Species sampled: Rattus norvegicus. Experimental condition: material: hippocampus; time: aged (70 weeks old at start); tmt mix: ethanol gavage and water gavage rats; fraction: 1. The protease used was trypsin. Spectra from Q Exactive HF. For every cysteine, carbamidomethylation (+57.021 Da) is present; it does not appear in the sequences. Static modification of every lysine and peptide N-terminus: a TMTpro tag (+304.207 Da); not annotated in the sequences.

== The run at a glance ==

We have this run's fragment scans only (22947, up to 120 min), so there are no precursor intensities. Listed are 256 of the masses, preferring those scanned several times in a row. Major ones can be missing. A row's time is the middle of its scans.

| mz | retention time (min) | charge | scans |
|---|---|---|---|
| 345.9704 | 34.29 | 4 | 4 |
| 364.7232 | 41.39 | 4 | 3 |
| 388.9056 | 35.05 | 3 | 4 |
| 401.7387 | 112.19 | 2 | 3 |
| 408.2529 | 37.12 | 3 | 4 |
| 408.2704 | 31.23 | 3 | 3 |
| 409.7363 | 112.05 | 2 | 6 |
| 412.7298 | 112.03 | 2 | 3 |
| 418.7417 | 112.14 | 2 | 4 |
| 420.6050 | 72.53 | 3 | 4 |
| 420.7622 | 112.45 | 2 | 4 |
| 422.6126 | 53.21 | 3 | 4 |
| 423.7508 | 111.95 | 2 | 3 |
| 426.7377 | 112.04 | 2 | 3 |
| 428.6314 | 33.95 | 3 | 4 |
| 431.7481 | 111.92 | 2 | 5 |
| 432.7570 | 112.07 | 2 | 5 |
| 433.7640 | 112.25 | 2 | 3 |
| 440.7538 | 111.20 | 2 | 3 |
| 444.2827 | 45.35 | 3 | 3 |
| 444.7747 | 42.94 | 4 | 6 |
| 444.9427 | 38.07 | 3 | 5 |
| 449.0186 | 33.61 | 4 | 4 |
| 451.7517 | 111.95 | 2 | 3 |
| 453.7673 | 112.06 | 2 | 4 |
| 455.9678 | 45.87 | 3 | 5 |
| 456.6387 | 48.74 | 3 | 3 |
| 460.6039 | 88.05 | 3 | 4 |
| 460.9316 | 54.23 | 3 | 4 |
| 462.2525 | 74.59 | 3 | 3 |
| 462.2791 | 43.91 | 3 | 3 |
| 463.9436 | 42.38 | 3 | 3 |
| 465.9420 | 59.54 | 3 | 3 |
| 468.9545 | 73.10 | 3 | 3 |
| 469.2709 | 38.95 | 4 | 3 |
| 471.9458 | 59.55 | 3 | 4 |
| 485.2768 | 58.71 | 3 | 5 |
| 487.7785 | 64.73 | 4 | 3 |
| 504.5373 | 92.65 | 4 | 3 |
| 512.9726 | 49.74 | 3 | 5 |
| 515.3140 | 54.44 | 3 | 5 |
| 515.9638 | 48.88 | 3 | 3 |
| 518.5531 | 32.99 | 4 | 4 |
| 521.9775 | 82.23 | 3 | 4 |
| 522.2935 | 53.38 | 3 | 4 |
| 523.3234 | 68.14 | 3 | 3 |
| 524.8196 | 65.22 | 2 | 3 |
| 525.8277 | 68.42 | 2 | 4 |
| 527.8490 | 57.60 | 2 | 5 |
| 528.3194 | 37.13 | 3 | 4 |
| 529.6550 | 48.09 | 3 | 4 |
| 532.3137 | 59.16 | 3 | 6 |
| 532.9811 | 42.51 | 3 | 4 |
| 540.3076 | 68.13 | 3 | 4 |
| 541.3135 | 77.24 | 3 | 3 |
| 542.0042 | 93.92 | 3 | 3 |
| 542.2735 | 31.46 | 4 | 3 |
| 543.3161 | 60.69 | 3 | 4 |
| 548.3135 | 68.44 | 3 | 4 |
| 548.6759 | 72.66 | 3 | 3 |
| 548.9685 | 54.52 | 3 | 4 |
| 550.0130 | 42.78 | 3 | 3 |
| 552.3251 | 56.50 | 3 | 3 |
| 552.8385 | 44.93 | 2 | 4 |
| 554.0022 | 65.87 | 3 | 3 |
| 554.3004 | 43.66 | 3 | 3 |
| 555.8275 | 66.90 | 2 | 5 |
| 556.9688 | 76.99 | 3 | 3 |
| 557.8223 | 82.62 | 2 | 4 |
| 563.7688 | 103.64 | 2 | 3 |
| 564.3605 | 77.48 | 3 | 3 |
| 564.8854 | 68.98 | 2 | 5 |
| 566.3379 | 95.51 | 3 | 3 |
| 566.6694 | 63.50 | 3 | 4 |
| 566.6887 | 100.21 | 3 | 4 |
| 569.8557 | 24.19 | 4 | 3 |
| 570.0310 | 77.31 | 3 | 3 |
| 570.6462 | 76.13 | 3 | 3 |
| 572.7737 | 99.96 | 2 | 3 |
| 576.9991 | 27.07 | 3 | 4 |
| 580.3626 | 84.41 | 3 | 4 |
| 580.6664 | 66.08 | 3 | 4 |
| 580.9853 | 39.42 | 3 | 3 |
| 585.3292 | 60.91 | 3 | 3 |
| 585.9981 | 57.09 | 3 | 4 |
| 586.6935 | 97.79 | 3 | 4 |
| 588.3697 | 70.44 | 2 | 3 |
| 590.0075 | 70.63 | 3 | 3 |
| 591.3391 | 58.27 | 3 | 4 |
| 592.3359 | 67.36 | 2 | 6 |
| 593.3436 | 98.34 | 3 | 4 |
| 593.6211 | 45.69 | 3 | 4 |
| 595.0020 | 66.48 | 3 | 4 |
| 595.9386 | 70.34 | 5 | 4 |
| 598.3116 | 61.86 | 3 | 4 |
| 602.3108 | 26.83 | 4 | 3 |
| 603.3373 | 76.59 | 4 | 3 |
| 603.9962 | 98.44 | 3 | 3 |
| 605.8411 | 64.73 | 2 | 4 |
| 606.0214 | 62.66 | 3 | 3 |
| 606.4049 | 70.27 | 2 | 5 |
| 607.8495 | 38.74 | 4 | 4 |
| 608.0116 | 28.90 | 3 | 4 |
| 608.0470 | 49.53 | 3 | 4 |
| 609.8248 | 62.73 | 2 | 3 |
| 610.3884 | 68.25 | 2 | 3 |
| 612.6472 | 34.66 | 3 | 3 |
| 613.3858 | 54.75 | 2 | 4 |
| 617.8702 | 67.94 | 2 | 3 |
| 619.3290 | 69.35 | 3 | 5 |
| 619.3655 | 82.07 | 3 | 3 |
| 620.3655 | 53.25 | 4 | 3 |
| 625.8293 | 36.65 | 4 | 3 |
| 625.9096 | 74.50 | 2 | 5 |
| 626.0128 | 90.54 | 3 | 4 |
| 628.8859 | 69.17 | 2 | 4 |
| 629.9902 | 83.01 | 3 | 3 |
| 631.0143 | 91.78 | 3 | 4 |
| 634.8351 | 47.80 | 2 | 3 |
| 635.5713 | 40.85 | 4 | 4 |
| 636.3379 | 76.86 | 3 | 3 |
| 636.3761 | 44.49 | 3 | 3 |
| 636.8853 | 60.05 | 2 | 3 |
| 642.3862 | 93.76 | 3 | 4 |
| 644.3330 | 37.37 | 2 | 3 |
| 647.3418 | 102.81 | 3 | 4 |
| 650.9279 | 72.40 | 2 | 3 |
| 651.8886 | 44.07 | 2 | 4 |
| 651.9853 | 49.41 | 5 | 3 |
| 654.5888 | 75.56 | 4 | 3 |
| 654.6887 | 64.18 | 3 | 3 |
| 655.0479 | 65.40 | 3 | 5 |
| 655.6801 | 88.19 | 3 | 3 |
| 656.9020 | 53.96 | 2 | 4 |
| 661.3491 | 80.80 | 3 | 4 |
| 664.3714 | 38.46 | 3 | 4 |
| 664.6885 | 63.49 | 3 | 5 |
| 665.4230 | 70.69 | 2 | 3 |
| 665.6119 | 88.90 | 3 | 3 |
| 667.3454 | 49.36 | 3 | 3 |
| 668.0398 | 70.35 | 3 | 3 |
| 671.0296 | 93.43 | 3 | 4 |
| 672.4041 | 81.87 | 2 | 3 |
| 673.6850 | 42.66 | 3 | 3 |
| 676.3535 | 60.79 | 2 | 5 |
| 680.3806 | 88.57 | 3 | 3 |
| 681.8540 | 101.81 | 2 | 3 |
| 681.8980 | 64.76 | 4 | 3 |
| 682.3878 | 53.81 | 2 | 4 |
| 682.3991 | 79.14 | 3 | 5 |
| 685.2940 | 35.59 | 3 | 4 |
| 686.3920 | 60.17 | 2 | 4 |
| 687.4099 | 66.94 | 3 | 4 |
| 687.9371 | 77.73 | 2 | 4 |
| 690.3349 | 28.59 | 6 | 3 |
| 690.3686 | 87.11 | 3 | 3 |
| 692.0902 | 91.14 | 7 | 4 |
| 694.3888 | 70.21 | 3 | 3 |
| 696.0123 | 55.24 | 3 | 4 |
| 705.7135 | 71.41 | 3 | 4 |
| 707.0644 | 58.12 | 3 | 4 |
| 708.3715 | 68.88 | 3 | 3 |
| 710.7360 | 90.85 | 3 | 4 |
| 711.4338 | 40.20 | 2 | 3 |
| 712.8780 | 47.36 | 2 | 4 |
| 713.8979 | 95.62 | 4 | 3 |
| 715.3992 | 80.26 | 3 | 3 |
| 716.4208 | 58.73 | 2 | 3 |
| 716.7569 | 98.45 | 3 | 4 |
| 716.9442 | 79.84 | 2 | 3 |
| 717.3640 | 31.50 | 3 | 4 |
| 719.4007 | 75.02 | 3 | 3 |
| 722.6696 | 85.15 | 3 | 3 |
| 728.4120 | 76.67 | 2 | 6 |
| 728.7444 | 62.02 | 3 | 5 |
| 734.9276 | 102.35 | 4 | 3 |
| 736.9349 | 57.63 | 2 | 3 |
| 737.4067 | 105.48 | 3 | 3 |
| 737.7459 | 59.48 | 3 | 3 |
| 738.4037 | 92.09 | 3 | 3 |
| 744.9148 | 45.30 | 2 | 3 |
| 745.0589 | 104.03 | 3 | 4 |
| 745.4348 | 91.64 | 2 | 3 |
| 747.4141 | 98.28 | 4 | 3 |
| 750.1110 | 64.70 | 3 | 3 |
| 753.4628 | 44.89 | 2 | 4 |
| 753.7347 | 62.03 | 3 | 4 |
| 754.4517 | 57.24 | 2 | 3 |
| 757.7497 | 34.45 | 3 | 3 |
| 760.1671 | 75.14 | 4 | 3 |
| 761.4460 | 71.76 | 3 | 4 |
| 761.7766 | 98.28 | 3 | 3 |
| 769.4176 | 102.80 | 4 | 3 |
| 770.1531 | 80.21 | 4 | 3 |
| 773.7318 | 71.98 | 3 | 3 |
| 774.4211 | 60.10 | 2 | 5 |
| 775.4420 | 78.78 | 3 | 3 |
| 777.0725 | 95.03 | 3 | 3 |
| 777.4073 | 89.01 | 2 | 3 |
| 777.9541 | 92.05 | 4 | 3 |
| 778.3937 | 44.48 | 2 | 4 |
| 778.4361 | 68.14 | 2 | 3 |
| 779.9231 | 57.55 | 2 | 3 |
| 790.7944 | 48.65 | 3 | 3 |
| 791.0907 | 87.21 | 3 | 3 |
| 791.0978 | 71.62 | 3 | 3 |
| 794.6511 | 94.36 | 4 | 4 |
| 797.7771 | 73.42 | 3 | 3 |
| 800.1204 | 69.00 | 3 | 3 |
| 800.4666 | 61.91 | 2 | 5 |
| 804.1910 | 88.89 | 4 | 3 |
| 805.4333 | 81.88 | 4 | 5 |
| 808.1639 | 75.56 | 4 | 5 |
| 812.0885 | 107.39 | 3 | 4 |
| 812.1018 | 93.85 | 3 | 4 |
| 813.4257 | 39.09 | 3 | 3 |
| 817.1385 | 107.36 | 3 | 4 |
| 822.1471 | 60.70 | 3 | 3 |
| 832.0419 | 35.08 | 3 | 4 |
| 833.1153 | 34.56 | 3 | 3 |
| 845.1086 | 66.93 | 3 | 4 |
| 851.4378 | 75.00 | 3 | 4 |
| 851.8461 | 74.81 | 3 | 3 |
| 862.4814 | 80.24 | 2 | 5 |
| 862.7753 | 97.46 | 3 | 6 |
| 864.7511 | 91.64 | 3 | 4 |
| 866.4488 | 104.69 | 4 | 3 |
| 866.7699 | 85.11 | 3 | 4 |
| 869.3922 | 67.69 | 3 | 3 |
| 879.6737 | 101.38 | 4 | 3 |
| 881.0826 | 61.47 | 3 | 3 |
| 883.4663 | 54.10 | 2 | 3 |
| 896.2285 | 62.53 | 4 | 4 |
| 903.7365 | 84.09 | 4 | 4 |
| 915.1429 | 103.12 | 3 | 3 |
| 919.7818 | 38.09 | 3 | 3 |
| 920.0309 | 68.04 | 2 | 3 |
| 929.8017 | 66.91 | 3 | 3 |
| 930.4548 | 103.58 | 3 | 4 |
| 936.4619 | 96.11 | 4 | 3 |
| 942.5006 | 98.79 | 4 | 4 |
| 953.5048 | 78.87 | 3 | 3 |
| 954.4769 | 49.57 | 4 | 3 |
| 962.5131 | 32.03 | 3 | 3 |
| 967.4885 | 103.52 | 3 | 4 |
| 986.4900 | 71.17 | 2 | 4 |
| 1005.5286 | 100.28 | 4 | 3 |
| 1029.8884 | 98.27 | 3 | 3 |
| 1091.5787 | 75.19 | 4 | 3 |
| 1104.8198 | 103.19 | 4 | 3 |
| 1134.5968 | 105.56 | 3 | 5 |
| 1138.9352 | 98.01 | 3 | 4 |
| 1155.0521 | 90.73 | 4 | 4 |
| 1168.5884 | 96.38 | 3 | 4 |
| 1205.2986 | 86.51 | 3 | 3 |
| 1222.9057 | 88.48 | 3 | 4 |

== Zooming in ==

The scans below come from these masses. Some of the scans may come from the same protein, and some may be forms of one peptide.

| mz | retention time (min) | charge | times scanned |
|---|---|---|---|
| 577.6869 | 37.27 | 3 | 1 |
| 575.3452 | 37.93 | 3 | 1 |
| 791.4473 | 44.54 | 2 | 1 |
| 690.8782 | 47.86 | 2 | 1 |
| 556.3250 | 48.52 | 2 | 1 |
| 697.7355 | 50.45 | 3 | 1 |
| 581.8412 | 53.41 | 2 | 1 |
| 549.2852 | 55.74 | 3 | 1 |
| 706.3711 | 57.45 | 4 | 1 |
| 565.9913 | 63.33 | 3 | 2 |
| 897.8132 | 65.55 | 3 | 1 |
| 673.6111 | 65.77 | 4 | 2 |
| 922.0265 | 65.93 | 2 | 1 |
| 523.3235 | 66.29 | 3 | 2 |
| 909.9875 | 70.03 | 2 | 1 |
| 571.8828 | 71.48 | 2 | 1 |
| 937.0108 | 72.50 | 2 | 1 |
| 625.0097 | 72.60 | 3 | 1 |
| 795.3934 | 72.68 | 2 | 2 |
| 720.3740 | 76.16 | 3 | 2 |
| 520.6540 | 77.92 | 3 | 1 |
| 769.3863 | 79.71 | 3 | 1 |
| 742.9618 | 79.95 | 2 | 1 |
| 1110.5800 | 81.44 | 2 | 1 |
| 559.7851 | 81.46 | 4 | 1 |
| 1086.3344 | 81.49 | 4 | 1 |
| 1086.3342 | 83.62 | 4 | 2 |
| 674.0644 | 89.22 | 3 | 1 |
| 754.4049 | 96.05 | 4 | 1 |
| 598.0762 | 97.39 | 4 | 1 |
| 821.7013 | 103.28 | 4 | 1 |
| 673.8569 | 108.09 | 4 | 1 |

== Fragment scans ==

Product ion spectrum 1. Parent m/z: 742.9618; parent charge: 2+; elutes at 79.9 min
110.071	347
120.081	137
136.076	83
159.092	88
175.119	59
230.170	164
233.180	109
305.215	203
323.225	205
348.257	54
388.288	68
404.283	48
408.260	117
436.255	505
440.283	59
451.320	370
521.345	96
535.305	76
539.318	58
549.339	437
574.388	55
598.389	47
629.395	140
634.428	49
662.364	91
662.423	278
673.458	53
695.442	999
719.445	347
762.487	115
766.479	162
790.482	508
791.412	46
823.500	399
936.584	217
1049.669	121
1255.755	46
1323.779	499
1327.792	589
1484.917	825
Top hit: MIIGAPFK
Certainty: confident, 99%
Other candidates: none
From: Glutathione S-transferase alpha-4 (Gsta4, P14942)
Annotated peaks: 120.08 [Imm-F], 305.22 [tag ion], 408.26 [a1], 436.26 [b1], 451.32 [y1], 521.35 [a2], 549.34 [b2], 598.39 [y2], 634.43 [a3], 662.42 [b3], 695.44 [y3], 719.45 [b4], 762.49 [a5], 766.48 [y4], 790.48 [b5], 823.50 [y5], 936.58 [y6], 1049.67 [y7], 1484.92 [precursor]

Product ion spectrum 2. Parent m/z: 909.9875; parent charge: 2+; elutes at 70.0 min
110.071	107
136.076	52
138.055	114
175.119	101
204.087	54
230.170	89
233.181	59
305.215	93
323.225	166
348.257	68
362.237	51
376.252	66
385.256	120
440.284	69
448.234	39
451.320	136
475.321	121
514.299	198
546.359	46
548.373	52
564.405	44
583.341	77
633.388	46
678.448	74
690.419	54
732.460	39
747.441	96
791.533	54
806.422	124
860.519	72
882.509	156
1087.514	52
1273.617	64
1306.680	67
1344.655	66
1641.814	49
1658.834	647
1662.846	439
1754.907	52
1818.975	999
Top hit: GLASVQWSGDEPLR
Certainty: confident, 99%
Other candidates: none
From: LisH domain-containing protein ARMC9 (Armc9, A1A5P5)
Annotated peaks: 175.12 [y1], 305.22 [tag ion], 362.24 [b1], 385.26 [y3], 475.32 [b2], 514.30 [y4], 546.36 [b3], 633.39 [b4], 732.46 [b5], 860.52 [b6], 1087.51 [y9], 1273.62 [y11], 1344.66 [y12], 1818.98 [precursor]

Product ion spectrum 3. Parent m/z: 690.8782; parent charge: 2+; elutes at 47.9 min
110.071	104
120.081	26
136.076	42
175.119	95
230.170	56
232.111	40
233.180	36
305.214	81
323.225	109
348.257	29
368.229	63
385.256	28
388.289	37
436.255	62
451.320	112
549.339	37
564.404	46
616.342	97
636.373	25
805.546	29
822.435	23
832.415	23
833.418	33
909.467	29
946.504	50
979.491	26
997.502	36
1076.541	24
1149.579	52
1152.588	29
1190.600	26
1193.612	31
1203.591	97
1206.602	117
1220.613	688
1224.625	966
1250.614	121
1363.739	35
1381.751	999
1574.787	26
Top hit: MISEGSSPIR
Certainty: probable, 90%
Other candidates: none
From: C-Jun-amino-terminal kinase-interacting protein 2 (Mapk8ip2, G3V9M2)
Annotated peaks: 175.12 [y1], 305.21 [tag ion], 368.23 [y3-NH3], 385.26 [y3], 436.26 [b1], 549.34 [b2], 616.34 [y6], 636.37 [b3], 822.44 [b5], 832.42 [y8], 909.47 [b6]

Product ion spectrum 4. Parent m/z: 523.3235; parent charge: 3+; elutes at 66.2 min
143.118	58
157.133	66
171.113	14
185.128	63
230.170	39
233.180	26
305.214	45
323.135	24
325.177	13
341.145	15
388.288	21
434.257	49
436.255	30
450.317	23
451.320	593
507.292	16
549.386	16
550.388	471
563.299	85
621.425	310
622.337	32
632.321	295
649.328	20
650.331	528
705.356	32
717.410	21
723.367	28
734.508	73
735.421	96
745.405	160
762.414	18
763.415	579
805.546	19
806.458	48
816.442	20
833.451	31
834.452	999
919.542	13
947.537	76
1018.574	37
Top hit: EESLALAVK
Certainty: confident, 99%
Other candidates: none
From: Glutathione S-transferase alpha-4 (Gsta4, P14942)
Annotated peaks: 143.12 [internal AV-CO], 157.13 [internal LA-CO], 171.11 [internal AV], 185.13 [internal LA], 305.21 [tag ion], 434.26 [b1], 451.32 [y1], 550.39 [y2], 563.30 [b2], 621.43 [y3], 622.34 [a3], 632.32 [b3-H2O], 650.33 [b3], 734.51 [y4], 735.42 [a4], 745.41 [b4-H2O], 763.42 [b4], 805.55 [y5], 806.46 [a5], 816.44 [b5-H2O], 834.45 [b5], 919.54 [a6], 947.54 [b6], 1018.57 [b7]

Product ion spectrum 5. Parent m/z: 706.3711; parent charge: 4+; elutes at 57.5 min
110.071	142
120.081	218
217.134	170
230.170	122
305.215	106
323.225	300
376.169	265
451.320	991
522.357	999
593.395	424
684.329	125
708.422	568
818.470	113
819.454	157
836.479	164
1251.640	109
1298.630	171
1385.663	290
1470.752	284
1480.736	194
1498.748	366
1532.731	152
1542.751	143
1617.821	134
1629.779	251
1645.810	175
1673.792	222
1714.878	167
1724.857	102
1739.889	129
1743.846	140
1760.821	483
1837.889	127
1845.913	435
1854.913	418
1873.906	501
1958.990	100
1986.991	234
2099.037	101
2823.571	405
Top hit: MPFPVNHGASSEDSLLQDAAK
Certainty: probable, 90%
Other candidates: none
From: Ubiquitin carboxyl-terminal hydrolase isozyme L1 (Uchl1, Q00981)
Annotated peaks: 110.07 [Imm-H], 120.08 [Imm-F], 305.22 [tag ion], 451.32 [y1], 522.36 [y2], 593.40 [y3], 708.42 [y4], 818.47 [y5-H2O], 819.45 [y5-NH3], 836.48 [y5], 1673.79 [b13], 1760.82 [b14], 1845.91 [a15], 1873.91 [b15], 1958.99 [a16], 1986.99 [b16]

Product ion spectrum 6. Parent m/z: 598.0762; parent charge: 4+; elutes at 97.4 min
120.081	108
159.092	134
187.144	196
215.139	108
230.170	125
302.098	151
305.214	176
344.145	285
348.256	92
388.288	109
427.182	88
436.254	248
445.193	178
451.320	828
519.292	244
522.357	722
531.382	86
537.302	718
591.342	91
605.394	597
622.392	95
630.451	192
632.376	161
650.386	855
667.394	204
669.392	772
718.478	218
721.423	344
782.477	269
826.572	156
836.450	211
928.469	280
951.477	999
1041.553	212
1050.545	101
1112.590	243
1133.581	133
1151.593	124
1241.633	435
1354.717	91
Top hit: MTLADDVTLDDLIM[Oxidation]AK
Certainty: confident, 99%
Other candidates: none
From: 26S proteasome regulatory subunit 4 (Psmc1, P62193)
Annotated peaks: 187.14 [internal TL-CO], 215.14 [internal TL], 302.10 [internal ADD], 305.21 [tag ion], 344.15 [internal LDD], 436.25 [b1], 445.19 [internal TLDD], 451.32 [y1], 519.29 [b2-H2O], 522.36 [y2], 537.30 [b2], 605.39 [y3-CH4SO], 622.39 [a3], 632.38 [b3-H2O], 650.39 [b3], 669.39 [y3], 718.48 [y4-CH4SO], 721.42 [b4], 782.48 [y4], 836.45 [b5], 951.48 [b6], 1050.55 [b7], 1133.58 [b8-H2O], 1151.59 [b8]

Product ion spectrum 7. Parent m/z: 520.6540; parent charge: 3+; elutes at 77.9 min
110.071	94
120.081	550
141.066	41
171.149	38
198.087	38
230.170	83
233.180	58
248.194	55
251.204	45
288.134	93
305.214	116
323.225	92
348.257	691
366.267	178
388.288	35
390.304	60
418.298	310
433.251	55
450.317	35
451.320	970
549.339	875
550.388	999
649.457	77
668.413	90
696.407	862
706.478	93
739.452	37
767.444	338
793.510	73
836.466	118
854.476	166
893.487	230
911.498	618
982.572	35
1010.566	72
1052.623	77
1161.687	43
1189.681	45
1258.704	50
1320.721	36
Top hit: LMFASGVVK
Certainty: confident, 99%
Other candidates: none
From: Lipase maturation factor 2 (Lmf2, A1L1J9)
Annotated peaks: 120.08 [Imm-F], 305.21 [tag ion], 390.30 [a1], 418.30 [b1], 451.32 [y1], 549.34 [b2], 550.39 [y2], 649.46 [y3], 668.41 [a3], 696.41 [b3], 706.48 [y4], 739.45 [a4], 767.44 [b4], 793.51 [y5], 836.47 [b5-H2O], 854.48 [b5], 893.49 [b6-H2O], 911.50 [b6], 982.57 [a7], 1010.57 [b7]

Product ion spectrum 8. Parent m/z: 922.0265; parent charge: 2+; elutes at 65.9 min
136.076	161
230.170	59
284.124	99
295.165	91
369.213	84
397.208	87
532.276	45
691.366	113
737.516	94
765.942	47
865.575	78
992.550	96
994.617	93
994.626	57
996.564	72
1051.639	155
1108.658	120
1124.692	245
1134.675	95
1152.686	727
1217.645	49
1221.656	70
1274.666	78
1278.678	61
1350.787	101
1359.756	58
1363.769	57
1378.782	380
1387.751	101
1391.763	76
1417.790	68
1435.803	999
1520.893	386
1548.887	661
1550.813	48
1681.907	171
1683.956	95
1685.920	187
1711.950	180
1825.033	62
Top hit: KQEGTPEGLYL
Certainty: confident, 99%
Other candidates: none
From: 26S proteasome regulatory subunit 4 (Psmc1, P62193)
Annotated peaks: 136.08 [Imm-Y], 284.12 [internal PEG], 295.17 [y2], 397.21 [internal PEGL], 691.37 [y6], 737.52 [b1], 765.94 [b9-H2O^2+], 865.58 [b2], 994.62 [b3], 1051.64 [b4], 1124.69 [a5], 1134.68 [b5-H2O], 1152.69 [b5], 1350.79 [a7], 1378.78 [b7], 1417.79 [b8-H2O], 1435.80 [b8], 1520.89 [a9], 1548.89 [b9], 1683.96 [a10], 1711.95 [b10]

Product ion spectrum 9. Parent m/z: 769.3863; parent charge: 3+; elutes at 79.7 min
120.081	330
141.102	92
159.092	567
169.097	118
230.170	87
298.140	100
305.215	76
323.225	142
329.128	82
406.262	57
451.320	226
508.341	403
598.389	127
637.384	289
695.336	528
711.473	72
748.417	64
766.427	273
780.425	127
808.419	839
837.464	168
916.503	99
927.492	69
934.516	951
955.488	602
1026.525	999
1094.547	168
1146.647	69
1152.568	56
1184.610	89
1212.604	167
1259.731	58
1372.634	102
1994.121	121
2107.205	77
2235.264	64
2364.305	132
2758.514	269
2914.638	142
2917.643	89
Top hit: TCEIFAWCPAEEGK
Certainty: confident, 99%
Other candidates: none
From: P2X purinoceptor 7 (P2rx7, Q64663)
Annotated peaks: 120.08 [Imm-F], 141.10 [internal PA-CO], 159.09 [Imm-W], 169.10 [internal PA], 298.14 [internal PAE], 305.22 [tag ion], 329.13 [internal CPA], 406.26 [b1], 451.32 [y1], 508.34 [y2], 637.38 [y3], 695.34 [b3], 748.42 [y4-H2O], 766.43 [y4], 780.43 [a4], 808.42 [b4], 837.46 [y5], 916.50 [y6-H2O], 927.49 [a5], 934.52 [y6], 955.49 [b5], 1026.53 [b6], 1094.55 [y7], 1184.61 [a7], 1212.60 [b7], 1372.63 [b8]

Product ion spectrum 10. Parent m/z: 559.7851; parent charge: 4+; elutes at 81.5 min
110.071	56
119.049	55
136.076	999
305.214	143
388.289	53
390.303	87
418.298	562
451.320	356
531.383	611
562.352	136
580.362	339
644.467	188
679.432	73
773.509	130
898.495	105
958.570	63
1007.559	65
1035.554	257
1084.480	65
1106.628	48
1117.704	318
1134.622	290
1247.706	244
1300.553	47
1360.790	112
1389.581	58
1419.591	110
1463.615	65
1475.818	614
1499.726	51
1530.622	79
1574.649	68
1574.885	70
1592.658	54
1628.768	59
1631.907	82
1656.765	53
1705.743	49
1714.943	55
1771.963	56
Top hit: LLLEYTDSSYEEK with a calcium ion in place of two protons (+37.947 Da) (unlocalised)
Certainty: probable, 90%
Other candidates: none
From: Glutathione S-transferase Mu 7 (Gstm7, P08009) (or a close relative)
Annotated peaks: 136.08 [Imm-Y], 305.21 [tag ion], 390.30 [a1], 418.30 [b1], 451.32 [y1], 531.38 [b2], 562.35 [y2-H2O], 580.36 [y2], 644.47 [b3], 773.51 [b4], 1300.55 [y8], 1463.62 [y9], 1574.65 [y10-H2O], 1592.66 [y10], 1628.77 [a11], 1656.77 [b11], 1705.74 [y11]

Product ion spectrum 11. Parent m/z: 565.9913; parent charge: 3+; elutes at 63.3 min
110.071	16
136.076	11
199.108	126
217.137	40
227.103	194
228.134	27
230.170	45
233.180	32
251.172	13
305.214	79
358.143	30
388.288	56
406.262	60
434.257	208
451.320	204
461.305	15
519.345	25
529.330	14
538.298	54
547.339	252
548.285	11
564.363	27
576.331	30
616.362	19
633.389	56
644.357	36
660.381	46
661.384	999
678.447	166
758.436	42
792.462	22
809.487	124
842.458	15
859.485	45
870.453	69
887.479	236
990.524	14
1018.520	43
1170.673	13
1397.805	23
Top hit: EINPEMLNK
Certainty: confident, 99%
Other candidates: none
From: Ubiquitin carboxyl-terminal hydrolase isozyme L1 (Uchl1, Q00981)
Annotated peaks: 199.11 [internal PE-CO], 227.10 [internal PE], 228.13 [internal IN], 305.21 [tag ion], 358.14 [internal PEM], 406.26 [a1], 434.26 [b1], 451.32 [y1], 519.35 [a2], 529.33 [b2-H2O], 547.34 [b2], 633.39 [a3], 644.36 [b3-NH3], 661.38 [b3], 678.45 [y3], 758.44 [b4], 792.46 [y4-NH3], 809.49 [y4], 859.49 [a5], 870.45 [b5-NH3], 887.48 [b5], 990.52 [a6], 1018.52 [b6]

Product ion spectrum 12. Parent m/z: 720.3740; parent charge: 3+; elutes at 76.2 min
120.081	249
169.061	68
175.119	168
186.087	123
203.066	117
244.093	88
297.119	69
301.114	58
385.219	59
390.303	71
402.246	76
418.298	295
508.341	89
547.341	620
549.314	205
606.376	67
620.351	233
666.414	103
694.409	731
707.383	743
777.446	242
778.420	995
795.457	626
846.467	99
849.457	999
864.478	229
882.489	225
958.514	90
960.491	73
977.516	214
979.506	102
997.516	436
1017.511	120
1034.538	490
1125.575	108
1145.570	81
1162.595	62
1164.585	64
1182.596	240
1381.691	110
Top hit: IEFTSDQGQAASAFNIR
Certainty: confident, 99%
Other candidates: none
From: Seizure 6-like protein (Sez6l, D4AD89)
Annotated peaks: 120.08 [Imm-F], 175.12 [y1], 186.09 [internal QG], 203.07 [internal SD], 244.09 [internal DQ], 301.11 [internal DQG], 385.22 [y3-NH3], 390.30 [a1], 402.25 [y3], 418.30 [b1], 547.34 [b2], 549.31 [y4], 620.35 [y5], 666.41 [a3], 694.41 [b3], 707.38 [y6], 777.45 [b4-H2O], 778.42 [y7], 795.46 [b4], 849.46 [y8], 864.48 [b5-H2O], 882.49 [b5], 960.49 [y9-NH3], 977.52 [y9], 979.51 [b6-H2O], 997.52 [b6], 1017.51 [y10-NH3], 1034.54 [y10], 1125.58 [b7], 1145.57 [y11-NH3], 1162.60 [y11], 1164.59 [b8-H2O], 1182.60 [b8], 1381.69 [b10]

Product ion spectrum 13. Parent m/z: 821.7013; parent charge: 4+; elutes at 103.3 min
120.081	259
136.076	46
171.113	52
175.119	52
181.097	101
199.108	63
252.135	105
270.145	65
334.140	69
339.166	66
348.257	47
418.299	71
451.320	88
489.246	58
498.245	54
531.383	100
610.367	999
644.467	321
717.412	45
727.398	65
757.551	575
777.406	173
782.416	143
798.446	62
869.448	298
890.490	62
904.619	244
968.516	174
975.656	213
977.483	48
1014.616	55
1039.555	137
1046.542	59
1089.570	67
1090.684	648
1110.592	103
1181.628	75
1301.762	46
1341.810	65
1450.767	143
Top hit: LLLLFADPTASASASAPTAAAAVSGDPGPALR
Certainty: confident, 99%
Other candidates: none
From: Lysine-specific demethylase (Kdm3b, A0A8I5ZXX2)
Annotated peaks: 120.08 [Imm-F], 171.11 [internal AV], 175.12 [y1], 181.10 [internal PT-H2O], 199.11 [internal PT], 252.14 [internal PGP], 270.15 [internal PTA], 334.14 [internal FAD], 418.30 [b1], 531.38 [b2], 610.37 [y6], 644.47 [b3], 757.55 [b4], 782.42 [y8], 869.45 [y9], 904.62 [b5], 968.52 [y10], 975.66 [b6], 1039.56 [y11], 1090.68 [b7], 1110.59 [y12], 1181.63 [y13], 1341.81 [b10-H2O], 1450.77 [y16]

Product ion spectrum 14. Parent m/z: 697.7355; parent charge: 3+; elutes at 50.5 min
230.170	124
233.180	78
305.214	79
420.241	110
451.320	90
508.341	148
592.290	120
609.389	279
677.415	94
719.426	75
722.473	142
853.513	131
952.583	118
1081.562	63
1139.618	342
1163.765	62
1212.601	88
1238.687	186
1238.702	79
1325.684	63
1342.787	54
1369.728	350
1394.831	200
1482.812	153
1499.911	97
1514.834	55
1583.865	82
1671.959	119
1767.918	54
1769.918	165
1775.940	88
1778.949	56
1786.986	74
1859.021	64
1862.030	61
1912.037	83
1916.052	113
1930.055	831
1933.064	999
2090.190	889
Top hit: DGDKDVMITGK
Certainty: confident, 99%
Other candidates: none
From: Plexin-B2 (Plxnb2, A6K7K6)
Annotated peaks: 305.21 [tag ion], 420.24 [b1], 451.32 [y1], 508.34 [y2], 592.29 [b3], 609.39 [y3], 722.47 [y4], 853.51 [y5], 952.58 [y6], 1139.62 [b5], 1238.69 [b6], 1369.73 [b7], 1482.81 [b8], 1499.91 [y8], 1583.87 [b9], 1671.96 [y10]

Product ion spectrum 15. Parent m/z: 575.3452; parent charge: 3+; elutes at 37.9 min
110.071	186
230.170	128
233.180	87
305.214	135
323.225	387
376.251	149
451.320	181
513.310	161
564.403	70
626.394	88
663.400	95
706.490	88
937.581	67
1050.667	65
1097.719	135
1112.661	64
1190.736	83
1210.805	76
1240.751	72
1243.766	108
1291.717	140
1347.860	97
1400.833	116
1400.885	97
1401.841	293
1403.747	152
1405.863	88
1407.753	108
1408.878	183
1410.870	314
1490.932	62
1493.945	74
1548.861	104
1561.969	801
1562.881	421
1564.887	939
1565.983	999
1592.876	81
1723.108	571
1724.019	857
Top hit: STLGPEEVRK
Certainty: probable, 90%
Other candidates: none
From: HEAT repeat containing 5B (Heatr5b, A0ABK0LGW6)
Annotated peaks: 305.21 [tag ion], 451.32 [y1], 663.40 [b4], 706.49 [y3], 1724.02 [precursor]

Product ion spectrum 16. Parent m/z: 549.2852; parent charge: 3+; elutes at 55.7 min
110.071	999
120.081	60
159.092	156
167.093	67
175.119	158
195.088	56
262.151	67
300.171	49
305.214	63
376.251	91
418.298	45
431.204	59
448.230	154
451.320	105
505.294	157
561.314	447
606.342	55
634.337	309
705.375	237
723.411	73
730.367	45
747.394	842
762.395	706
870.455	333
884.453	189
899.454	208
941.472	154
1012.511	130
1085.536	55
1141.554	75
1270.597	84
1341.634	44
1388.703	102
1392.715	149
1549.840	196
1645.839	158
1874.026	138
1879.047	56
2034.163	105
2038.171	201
Top hit: AEEAGHWLWSR
Certainty: confident, 99%
Other candidates: none
From: Plexin-B2 (Plxnb2, A6K7K6)
Annotated peaks: 110.07 [Imm-H], 159.09 [Imm-W], 167.09 [internal GH-CO], 175.12 [y1], 195.09 [internal GH], 262.15 [y2], 300.17 [internal WL], 305.21 [tag ion], 376.25 [b1], 431.20 [y3-NH3], 448.23 [y3], 505.29 [b2], 561.31 [y4], 606.34 [a3], 634.34 [b3], 705.38 [b4], 730.37 [y5-NH3], 747.39 [y5], 762.40 [b5], 884.45 [y6], 899.45 [b6], 941.47 [y7], 1012.51 [y8], 1085.54 [b7], 1141.55 [y9], 1270.60 [y10], 1645.84 [precursor]

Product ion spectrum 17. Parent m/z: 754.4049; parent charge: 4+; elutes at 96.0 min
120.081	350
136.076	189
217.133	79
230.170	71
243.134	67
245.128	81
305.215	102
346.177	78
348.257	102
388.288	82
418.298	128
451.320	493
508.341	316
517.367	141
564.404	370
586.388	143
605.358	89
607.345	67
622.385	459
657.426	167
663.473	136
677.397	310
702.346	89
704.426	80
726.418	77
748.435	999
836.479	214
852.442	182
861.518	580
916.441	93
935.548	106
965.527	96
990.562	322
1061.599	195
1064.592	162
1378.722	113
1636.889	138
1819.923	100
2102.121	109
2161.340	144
Top hit: IVCAIEASETPFTGGIEVDVNGK
Certainty: confident, 99%
Other candidates: none
From: Plexin-B2 (Plxnb2, A6K7K6)
Annotated peaks: 120.08 [Imm-F], 217.13 [internal PF-CO], 243.13 [internal IE], 245.13 [internal PF], 305.22 [tag ion], 346.18 [internal TPF], 418.30 [b1], 451.32 [y1], 508.34 [y2], 517.37 [b2], 605.36 [y3-NH3], 622.39 [y3], 677.40 [b3], 704.43 [y4-NH3], 748.44 [b4], 836.48 [y5], 861.52 [b5], 935.55 [y6], 990.56 [b6], 1061.60 [b7], 1064.59 [y7], 1378.72 [b10], 1636.89 [y13], 1819.92 [b15-H2O]

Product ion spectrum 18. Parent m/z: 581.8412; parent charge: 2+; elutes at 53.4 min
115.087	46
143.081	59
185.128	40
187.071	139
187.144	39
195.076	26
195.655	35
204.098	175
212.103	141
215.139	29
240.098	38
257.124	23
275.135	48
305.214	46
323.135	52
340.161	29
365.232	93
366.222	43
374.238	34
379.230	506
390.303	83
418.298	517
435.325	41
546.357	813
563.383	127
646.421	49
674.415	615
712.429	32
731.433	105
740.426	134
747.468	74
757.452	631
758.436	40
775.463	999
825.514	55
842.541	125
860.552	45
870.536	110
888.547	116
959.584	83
Top hit: IQQTIAAN
Certainty: confident, 99%
Other candidates: none
From: Trypsin (P00761, Sus scrofa), a common contaminant
Annotated peaks: 115.09 [internal AA-CO], 143.08 [internal AA], 185.13 [internal IA], 187.07 [y2-NH3], 187.14 [internal TI-CO], 204.10 [y2], 215.14 [internal TI], 257.12 [y3-H2O], 275.14 [y3], 305.21 [tag ion], 390.30 [a1], 418.30 [b1], 546.36 [b2], 646.42 [a3], 674.42 [b3], 747.47 [a4], 757.45 [b4-H2O], 758.44 [b4-NH3], 775.46 [b4], 860.55 [a5], 870.54 [b5-H2O], 888.55 [b5], 959.58 [b6]

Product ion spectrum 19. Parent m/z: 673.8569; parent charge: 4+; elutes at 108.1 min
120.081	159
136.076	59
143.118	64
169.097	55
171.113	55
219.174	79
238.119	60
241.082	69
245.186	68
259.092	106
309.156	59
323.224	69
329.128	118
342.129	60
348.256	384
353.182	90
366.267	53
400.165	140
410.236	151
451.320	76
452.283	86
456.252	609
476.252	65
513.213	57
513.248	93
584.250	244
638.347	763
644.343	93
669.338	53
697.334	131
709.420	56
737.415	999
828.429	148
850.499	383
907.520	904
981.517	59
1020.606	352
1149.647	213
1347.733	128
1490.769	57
Top hit: FADVLGLEEETLGSVPSPACALL
Certainty: confident, 99%
Other candidates: none
From: Ubiquitin carboxyl-terminal hydrolase isozyme L1 (Uchl1, Q00981)
Annotated peaks: 120.08 [Imm-F], 143.12 [internal LG-CO], 169.10 [internal PA], 171.11 [internal LG], 241.08 [internal EE-H2O], 245.19 [y2], 259.09 [internal EE], 329.13 [internal PAC], 353.18 [internal PSPA], 400.17 [internal PACA], 452.28 [b1], 476.25 [y4], 513.21 [internal PSPAC], 513.25 [internal PACAL], 584.25 [internal PSPACA], 638.35 [b3], 644.34 [y6], 709.42 [a4], 737.42 [b4], 828.43 [y8], 850.50 [b5], 907.52 [b6], 1020.61 [b7], 1149.65 [b8], 1490.77 [b11-H2O]

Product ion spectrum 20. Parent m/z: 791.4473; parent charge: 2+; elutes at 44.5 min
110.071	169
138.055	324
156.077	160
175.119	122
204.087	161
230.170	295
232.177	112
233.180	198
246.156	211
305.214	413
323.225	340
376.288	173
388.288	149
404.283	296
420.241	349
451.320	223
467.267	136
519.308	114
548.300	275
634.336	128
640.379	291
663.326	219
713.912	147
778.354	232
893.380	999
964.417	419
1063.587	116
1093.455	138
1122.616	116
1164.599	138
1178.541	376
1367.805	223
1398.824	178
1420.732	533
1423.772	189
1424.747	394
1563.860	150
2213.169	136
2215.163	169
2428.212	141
Top hit: VDDKVNFH
Certainty: confident, 98%
Other candidates: none
From: Ubiquitin carboxyl-terminal hydrolase isozyme L1 (Uchl1, Q00981)
Annotated peaks: 110.07 [Imm-H], 156.08 [y1], 305.21 [tag ion], 376.29 [a1], 404.28 [b1], 519.31 [b2], 634.34 [b3], 640.38 [b6^2+], 713.91 [b7^2+], 1063.59 [y6]

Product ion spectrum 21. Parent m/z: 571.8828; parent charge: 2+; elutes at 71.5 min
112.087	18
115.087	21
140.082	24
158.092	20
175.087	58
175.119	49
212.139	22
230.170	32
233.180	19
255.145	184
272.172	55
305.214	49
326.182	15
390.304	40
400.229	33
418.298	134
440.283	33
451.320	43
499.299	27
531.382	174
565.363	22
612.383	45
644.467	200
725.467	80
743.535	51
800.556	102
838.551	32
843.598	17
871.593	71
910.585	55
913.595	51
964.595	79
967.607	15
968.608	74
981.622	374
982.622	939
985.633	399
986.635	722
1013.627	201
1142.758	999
Top hit: LLLVGAPR
Certainty: confident, 99%
Other candidates: none
From: Integrin subunit alpha 6 (Itga6, A0ABK0LL92)
Annotated peaks: 112.09 [Imm-R-NH3], 158.09 [y1-NH3], 175.12 [y1], 255.15 [y2-NH3], 272.17 [y2], 305.21 [tag ion], 326.18 [y3-NH3], 390.30 [a1], 400.23 [y4], 418.30 [b1], 499.30 [y5], 531.38 [b2], 612.38 [y6], 644.47 [b3], 725.47 [y7], 743.54 [b4], 800.56 [b5], 843.60 [a6], 871.59 [b6], 1142.76 [precursor]

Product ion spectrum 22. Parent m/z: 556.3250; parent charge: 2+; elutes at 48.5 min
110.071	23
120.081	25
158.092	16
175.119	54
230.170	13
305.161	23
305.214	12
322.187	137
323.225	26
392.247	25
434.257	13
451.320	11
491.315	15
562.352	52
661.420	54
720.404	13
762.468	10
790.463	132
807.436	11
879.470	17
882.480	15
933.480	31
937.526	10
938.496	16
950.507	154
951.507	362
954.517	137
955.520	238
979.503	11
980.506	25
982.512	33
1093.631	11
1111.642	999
Top hit: SVAVEFR
Certainty: confident, 99%
Other candidates: none
From: Purine rich element binding protein A (Pura, A0A8I5YBE8)
Annotated peaks: 120.08 [Imm-F], 158.09 [y1-NH3], 175.12 [y1], 305.16 [y2-NH3], 305.21 [tag ion], 322.19 [y2], 392.25 [b1], 491.32 [b2], 562.35 [b3], 661.42 [b4], 720.40 [y6], 762.47 [a5], 790.46 [b5], 937.53 [b6], 1111.64 [precursor]

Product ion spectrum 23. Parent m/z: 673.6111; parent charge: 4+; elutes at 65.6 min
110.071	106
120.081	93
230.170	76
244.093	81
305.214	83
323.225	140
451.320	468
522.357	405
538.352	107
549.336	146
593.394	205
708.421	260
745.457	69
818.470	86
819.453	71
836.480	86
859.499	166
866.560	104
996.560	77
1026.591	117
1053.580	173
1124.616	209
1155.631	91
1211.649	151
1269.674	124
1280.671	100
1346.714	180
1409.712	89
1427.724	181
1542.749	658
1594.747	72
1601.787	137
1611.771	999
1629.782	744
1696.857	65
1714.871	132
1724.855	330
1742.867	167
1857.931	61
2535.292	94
Against scan 5, the neutral mass is about 131.04 Da lighter. The peaks in common include scan 5's y1, y2, y3, y4 and y5. Moved by the same mass: that scan's b13 to 1542.75 (b12 here), b14 to 1629.78 (b13 here), b15 to 1742.87 (b14 here).
Top hit: PFPVNHGASSEDSLLQDAAK
Certainty: confident, 98%
Other candidates: none
From: Ubiquitin carboxyl-terminal hydrolase isozyme L1 (Uchl1, Q00981)
Annotated peaks: 110.07 [Imm-H], 120.08 [Imm-F], 244.09 [internal QD], 305.21 [tag ion], 451.32 [y1], 522.36 [y2], 549.34 [b2], 593.39 [y3], 708.42 [y4], 745.46 [b4], 818.47 [y5-H2O], 819.45 [y5-NH3], 836.48 [y5], 859.50 [b5], 996.56 [b6], 1053.58 [b7], 1124.62 [b8], 1211.65 [b9], 1280.67 [b10-H2O], 1409.71 [b11-H2O], 1427.72 [b11], 1542.75 [b12], 1601.79 [a13], 1611.77 [b13-H2O], 1629.78 [b13], 1714.87 [a14], 1724.86 [b14-H2O], 1742.87 [b14]

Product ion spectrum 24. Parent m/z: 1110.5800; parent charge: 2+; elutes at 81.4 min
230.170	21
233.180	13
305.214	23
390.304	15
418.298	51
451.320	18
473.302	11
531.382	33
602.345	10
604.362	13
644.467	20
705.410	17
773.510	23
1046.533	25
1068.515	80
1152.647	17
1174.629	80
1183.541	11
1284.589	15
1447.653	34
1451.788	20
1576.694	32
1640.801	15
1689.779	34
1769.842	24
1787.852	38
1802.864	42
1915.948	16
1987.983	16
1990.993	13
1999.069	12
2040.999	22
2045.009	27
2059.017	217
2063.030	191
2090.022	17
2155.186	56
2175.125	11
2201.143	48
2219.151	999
Compared with scan 10, the neutral mass is about 15.97 Da lighter. Shared peaks include that scan's b1, b2, b3, b4 and y1. Shifted by that mass: scan 10's b11 to 1640.80, y8 to 1284.59, y9 to 1447.65, y10 to 1576.69, y11 to 1689.78.
Top hit: LLLEYTDSSYEEK + a sodium ion in place of a proton (+21.982 Da) (site open)
Certainty: probable, 90%
Other candidates: none
From: Glutathione S-transferase Mu 7 (Gstm7, P08009) (or a close relative)
Annotated peaks: 305.21 [tag ion], 390.30 [a1], 418.30 [b1], 451.32 [y1], 531.38 [b2], 644.47 [b3], 773.51 [b4], 1046.53 [y6], 1174.63 [b7], 1183.54 [y7], 1284.59 [y8], 1447.65 [y9], 1576.69 [y10], 1640.80 [b11], 1689.78 [y11], 1769.84 [b12], 1802.86 [y12]

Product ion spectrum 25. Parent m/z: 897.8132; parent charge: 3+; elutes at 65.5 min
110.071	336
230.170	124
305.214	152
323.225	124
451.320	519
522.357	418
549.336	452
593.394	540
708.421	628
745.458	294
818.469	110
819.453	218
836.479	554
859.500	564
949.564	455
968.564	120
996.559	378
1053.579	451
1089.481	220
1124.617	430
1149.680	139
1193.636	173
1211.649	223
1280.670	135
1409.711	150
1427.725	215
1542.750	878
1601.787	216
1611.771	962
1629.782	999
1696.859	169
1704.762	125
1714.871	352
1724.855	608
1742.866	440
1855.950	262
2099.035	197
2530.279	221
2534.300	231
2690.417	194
The same neutral mass as scan 23, at another charge and at about the same time. Shared peaks include that scan's b12, b13, b14, y1, y2, y3, y4 and y5.
Top hit: PFPVNHGASSEDSLLQDAAK
Certainty: probable, 95%
Other candidates: none
From: Ubiquitin carboxyl-terminal hydrolase isozyme L1 (Uchl1, Q00981)
Annotated peaks: 110.07 [Imm-H], 305.21 [tag ion], 451.32 [y1], 522.36 [y2], 549.34 [b2], 593.39 [y3], 708.42 [y4], 745.46 [b4], 818.47 [y5-H2O], 819.45 [y5-NH3], 836.48 [y5], 859.50 [b5], 949.56 [y6], 968.56 [a6], 996.56 [b6], 1053.58 [b7], 1124.62 [b8], 1149.68 [y8], 1193.64 [b9-H2O], 1211.65 [b9], 1280.67 [b10-H2O], 1409.71 [b11-H2O], 1427.73 [b11], 1542.75 [b12], 1601.79 [a13], 1611.77 [b13-H2O], 1629.78 [b13], 1714.87 [a14], 1724.86 [b14-H2O], 1742.87 [b14], 1855.95 [b15], 2099.04 [b17]

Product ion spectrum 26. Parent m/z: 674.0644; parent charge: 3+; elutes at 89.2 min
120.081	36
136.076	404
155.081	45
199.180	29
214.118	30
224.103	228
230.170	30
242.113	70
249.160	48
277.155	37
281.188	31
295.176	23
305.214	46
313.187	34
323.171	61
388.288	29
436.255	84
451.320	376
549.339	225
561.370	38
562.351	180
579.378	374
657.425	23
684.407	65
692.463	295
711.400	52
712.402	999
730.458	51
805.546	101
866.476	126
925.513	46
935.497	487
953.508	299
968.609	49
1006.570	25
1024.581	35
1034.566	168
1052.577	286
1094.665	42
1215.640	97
Top hit: MLYPGSVYLLQK
Certainty: confident, 99%
Other candidates: none
From: Phosphatidylserine lipase ABHD16A (Abhd16a, Q6MG55)
Annotated peaks: 136.08 [Imm-Y], 155.08 [internal PG], 224.10 [internal PGS-H2O], 242.11 [internal PGS], 249.16 [internal LY-CO], 277.16 [internal LY], 305.21 [tag ion], 436.26 [b1], 451.32 [y1], 549.34 [b2], 561.37 [y2-H2O], 562.35 [y2-NH3], 579.38 [y2], 684.41 [a3], 692.46 [y3], 712.40 [b3], 805.55 [y4], 866.48 [b5], 925.51 [a6], 935.50 [b6-H2O], 953.51 [b6], 968.61 [y5], 1024.58 [a7], 1034.57 [b7-H2O], 1052.58 [b7], 1215.64 [b8]

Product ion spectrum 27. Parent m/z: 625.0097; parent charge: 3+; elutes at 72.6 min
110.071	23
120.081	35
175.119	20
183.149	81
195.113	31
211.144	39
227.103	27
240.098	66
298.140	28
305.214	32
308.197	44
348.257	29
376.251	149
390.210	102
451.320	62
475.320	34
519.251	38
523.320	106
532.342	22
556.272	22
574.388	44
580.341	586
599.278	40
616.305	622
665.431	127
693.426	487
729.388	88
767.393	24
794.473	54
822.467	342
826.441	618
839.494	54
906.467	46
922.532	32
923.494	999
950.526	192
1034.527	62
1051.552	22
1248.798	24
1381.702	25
Top hit: AFGLEQPPLPEASGR
Certainty: confident, 99%
Other candidates: none
From: NMDA receptor synaptonuclear signaling and neuronal migration factor (Nsmf, Q9EPI6)
Annotated peaks: 120.08 [Imm-F], 175.12 [y1], 183.15 [internal PL-CO], 195.11 [internal PP], 211.14 [internal PL], 227.10 [internal PE], 298.14 [internal PEA], 305.21 [tag ion], 308.20 [internal PPL], 348.26 [a1], 376.25 [b1], 390.21 [y4], 519.25 [y5], 523.32 [b2], 580.34 [b3], 599.28 [y6-NH3], 616.31 [y6], 665.43 [a4], 693.43 [b4], 729.39 [y7], 794.47 [a5], 822.47 [b5], 826.44 [y8], 906.47 [y9-NH3], 922.53 [a6], 923.49 [y9], 950.53 [b6], 1034.53 [y10-NH3], 1051.55 [y10]

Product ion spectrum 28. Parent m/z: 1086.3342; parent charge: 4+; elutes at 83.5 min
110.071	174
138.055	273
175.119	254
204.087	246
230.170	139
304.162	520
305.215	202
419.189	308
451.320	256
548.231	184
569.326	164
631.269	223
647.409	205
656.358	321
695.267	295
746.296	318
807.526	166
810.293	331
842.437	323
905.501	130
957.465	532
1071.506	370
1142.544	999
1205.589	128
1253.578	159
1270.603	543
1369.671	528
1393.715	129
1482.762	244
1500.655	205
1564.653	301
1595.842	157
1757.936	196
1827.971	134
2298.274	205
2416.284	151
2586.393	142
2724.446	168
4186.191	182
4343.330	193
Top hit: QTIGNSCGTIGLIHAVAN[Deamidated]NQDKLEFEDGSVLK
Certainty: possible, 40%
Other candidates: QTIGNSCGTIGLIHAVANN[Deamidated]QDKLEFEDGSVLK [unlikely, 35%]
Positional isomers that this scan does not fully resolve.
From: Ubiquitin carboxyl-terminal hydrolase isozyme L1 (Uchl1, Q00981), if the peptide is right
Annotated peaks (best match): 110.07 [Imm-H], 305.22 [tag ion], 451.32 [y1], 647.41 [b3], 807.53 [y5], 905.50 [b6], 1205.59 [b9-H2O], 1393.72 [b11], 1827.97 [b15], 2416.28 [y16], 2586.39 [y18]

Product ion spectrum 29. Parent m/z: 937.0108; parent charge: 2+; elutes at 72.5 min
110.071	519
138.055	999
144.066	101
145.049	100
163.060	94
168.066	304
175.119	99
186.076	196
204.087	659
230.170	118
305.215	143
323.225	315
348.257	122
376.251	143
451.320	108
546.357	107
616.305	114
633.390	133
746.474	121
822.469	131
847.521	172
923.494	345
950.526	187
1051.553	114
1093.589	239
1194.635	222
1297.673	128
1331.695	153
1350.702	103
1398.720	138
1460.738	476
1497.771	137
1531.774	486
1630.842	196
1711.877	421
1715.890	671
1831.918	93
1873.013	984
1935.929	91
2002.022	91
The same neutral mass as scan 27, at another charge and at about the same time. Recurring here: that scan's b1, b5, b6, y1, y6, y9 and y10.
Top hit: AFGLEQPPLPEASGR
Certainty: probable, 90%
Other candidates: none
From: NMDA receptor synaptonuclear signaling and neuronal migration factor (Nsmf, Q9EPI6)
Annotated peaks: 175.12 [y1], 305.22 [tag ion], 348.26 [a1], 376.25 [b1], 616.31 [y6], 822.47 [b5], 923.49 [y9], 950.53 [b6], 1051.55 [y10], 1350.70 [y13], 1497.77 [y14], 1873.01 [precursor]

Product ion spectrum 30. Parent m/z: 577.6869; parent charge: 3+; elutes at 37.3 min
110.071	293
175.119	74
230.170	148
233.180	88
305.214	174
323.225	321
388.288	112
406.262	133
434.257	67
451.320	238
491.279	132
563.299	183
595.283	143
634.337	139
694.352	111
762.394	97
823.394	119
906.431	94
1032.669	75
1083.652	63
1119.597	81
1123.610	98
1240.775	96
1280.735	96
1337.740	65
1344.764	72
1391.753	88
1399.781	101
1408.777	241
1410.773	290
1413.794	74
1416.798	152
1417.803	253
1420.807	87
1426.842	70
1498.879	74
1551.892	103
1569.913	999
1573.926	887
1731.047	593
Top hit: ADIKEDK
Certainty: probable, 90%
Other candidates: none
From: Myelin expression factor 2 (Myef2, A0A0G2K402)
Annotated peaks: 305.21 [tag ion], 451.32 [y1], 491.28 [b2], 1240.78 [y5], 1280.74 [b6], 1731.05 [precursor]
Further peaks fit a co-eluting peptide: EEAQM[Oxidation]EVEQYR, charge 3, m/z 577.94; its peaks: 175.12 [y1], 563.30 [b2], 595.28 [y4], 634.34 [b3], 694.35 [y5], 762.39 [b4], 823.39 [y6]

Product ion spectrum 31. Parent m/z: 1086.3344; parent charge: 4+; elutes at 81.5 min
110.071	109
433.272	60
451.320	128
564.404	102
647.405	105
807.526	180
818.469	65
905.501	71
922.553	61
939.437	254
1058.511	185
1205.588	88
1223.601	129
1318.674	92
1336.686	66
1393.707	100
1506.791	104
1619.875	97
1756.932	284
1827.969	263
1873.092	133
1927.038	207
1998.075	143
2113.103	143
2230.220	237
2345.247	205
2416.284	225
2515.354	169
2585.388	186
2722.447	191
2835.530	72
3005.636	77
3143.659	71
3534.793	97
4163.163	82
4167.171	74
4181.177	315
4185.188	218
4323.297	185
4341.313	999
Top hit: QTIGNSCGTIGLIHAVAN[Deamidated]NQDKLEFEDGSVLK
Certainty: likely, 75%
Other candidates: QTIGNSCGTIGLIHAVANN[Deamidated]QDKLEFEDGSVLK [unlikely, 20%]
Positional isomers that this scan does not fully resolve.
From: Ubiquitin carboxyl-terminal hydrolase isozyme L1 (Uchl1, Q00981)
Annotated peaks (best match): 110.07 [Imm-H], 433.27 [b1], 451.32 [y1], 564.40 [y2], 647.41 [b3], 807.53 [y5], 818.47 [b5], 905.50 [b6], 922.55 [y6], 1205.59 [b9-H2O], 1223.60 [b9], 1318.67 [b10-H2O], 1336.69 [b10], 1393.71 [b11], 1506.79 [b12], 1619.88 [b13], 1756.93 [b14], 1827.97 [b15], 1873.09 [y11], 1927.04 [b16], 1998.08 [b17], 2113.10 [b18], 2230.22 [y14], 2345.25 [y15], 2416.28 [y16], 2515.35 [y17]

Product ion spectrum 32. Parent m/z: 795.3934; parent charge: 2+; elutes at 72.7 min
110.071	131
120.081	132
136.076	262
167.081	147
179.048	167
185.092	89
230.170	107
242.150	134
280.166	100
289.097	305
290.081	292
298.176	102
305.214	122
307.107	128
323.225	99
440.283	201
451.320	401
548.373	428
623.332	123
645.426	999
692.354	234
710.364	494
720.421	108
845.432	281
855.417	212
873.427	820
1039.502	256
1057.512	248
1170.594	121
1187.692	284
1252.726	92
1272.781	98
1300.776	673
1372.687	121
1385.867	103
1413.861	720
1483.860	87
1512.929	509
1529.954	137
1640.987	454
Top hit: SSGSSYPSLLQC
Certainty: confident, 99%
Other candidates: none
From: Trypsin (P00761, Sus scrofa), a common contaminant
Annotated peaks: 136.08 [Imm-Y], 179.05 [y1], 280.17 [internal PSL-H2O], 289.10 [y2-H2O], 290.08 [y2-NH3], 298.18 [internal PSL], 305.21 [tag ion], 307.11 [y2], 623.33 [b4], 692.35 [b5-H2O], 710.36 [b5], 845.43 [a6], 855.42 [b6-H2O], 873.43 [b6], 1039.50 [b8-H2O], 1057.51 [b8], 1170.59 [b9]

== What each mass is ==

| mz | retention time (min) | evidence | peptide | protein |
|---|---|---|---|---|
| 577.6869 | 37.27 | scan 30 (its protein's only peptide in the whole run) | ADIKEDK | Myef2 (rests on one peptide) |
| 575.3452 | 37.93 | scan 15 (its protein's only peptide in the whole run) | STLGPEEVRK | Heatr5b (rests on one peptide) |
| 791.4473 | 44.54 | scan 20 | VDDKVNFH | Uchl1 |
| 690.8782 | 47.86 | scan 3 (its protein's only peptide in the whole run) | MISEGSSPIR | Mapk8ip2 (rests on one peptide) |
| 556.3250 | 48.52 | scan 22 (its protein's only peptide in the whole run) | SVAVEFR | Pura (rests on one peptide) |
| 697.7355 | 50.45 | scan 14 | DGDKDVMITGK | Plxnb2 |
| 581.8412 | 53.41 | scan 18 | IQQTIAAN | Trypsin (P00761) of Sus scrofa, a contaminant |
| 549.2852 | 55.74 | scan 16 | AEEAGHWLWSR | Plxnb2 |
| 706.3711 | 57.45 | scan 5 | MPFPVNHGASSEDSLLQDAAK | Uchl1 |
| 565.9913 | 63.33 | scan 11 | EINPEMLNK | Uchl1 |
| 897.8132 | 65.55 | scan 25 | PFPVNHGASSEDSLLQDAAK | Uchl1 |
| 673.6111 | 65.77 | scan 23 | PFPVNHGASSEDSLLQDAAK | Uchl1 |
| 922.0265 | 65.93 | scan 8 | KQEGTPEGLYL | Psmc1 |
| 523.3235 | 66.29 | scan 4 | EESLALAVK | Gsta4 |
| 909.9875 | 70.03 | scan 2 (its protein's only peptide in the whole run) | GLASVQWSGDEPLR | Armc9 (rests on one peptide) |
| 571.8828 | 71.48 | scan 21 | LLLVGAPR | Itga6 |
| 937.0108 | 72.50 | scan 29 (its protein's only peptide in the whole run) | AFGLEQPPLPEASGR | Nsmf (rests on one peptide) |
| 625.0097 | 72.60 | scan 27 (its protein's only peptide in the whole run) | AFGLEQPPLPEASGR | Nsmf (rests on one peptide) |
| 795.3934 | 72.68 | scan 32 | SSGSSYPSLLQC | Trypsin (P00761) of Sus scrofa, a contaminant |
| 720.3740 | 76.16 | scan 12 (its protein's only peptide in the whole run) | IEFTSDQGQAASAFNIR | Sez6l (rests on one peptide) |
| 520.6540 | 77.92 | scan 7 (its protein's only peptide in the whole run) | LMFASGVVK | Lmf2 (rests on one peptide) |
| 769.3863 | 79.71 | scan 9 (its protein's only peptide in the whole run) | TCEIFAWCPAEEGK | P2rx7 (rests on one peptide) |
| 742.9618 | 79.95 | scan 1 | MIIGAPFK | Gsta4 |
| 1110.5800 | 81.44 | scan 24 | LLLEYTDSSYEEK with a sodium ion in place of a proton (+21.982 Da); the site is not settled | Gstm7 (or a close relative) |
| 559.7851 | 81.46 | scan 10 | LLLEYTDSSYEEK plus a calcium ion in place of two protons (+37.947 Da), site not determined | Gstm7 (or a close relative) |
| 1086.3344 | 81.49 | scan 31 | QTIGNSCGTIGLIHAVAN[Deamidated]NQDKLEFEDGSVLK (site uncertain) | Uchl1 |
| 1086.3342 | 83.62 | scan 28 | QTIGNSCGTIGLIHAVAN[Deamidated]NQDKLEFEDGSVLK (only a guess) | Uchl1, if the peptide is right |
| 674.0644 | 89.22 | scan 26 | MLYPGSVYLLQK | Abhd16a |
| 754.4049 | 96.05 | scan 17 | IVCAIEASETPFTGGIEVDVNGK | Plxnb2 |
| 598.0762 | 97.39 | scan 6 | MTLADDVTLDDLIM[Oxidation]AK | Psmc1 |
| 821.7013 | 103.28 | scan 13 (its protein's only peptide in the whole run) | LLLLFADPTASASASAPTAAAAVSGDPGPALR | Kdm3b (rests on one peptide) |
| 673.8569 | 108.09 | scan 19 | FADVLGLEEETLGSVPSPACALL | Uchl1 |

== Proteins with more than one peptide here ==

- Scans 1 and 4: 2 peptides of Glutathione S-transferase alpha-4 (Gsta4, P14942). These scans cover residues 105-112 and 118-126 of its 222 residues.
- Scans 5, 11, 19, 20, 23, 25 and 31: 6 peptides of Ubiquitin carboxyl-terminal hydrolase isozyme L1 (Uchl1, Q00981). These scans cover residues 7-15, 28-50, 84-115, 154-161 and 179-199 of its 223 residues. Scan 28 may belong here too.
- Scans 6 and 8: 2 peptides of 26S proteasome regulatory subunit 4 (Psmc1, P62193). These scans cover residues 372-387 and 430-440 of its 440 residues.
- Scans 14, 16 and 17: 3 peptides of Plexin-B2 (Plxnb2, A6K7K6). These scans cover residues 506-516, 861-883 and 1294-1304 of its 1841 residues.
- Scans 18 and 32: 2 peptides of Trypsin (P00761, Sus scrofa), a common contaminant. These scans cover residues 134-145 and 224-231 of its 231 residues.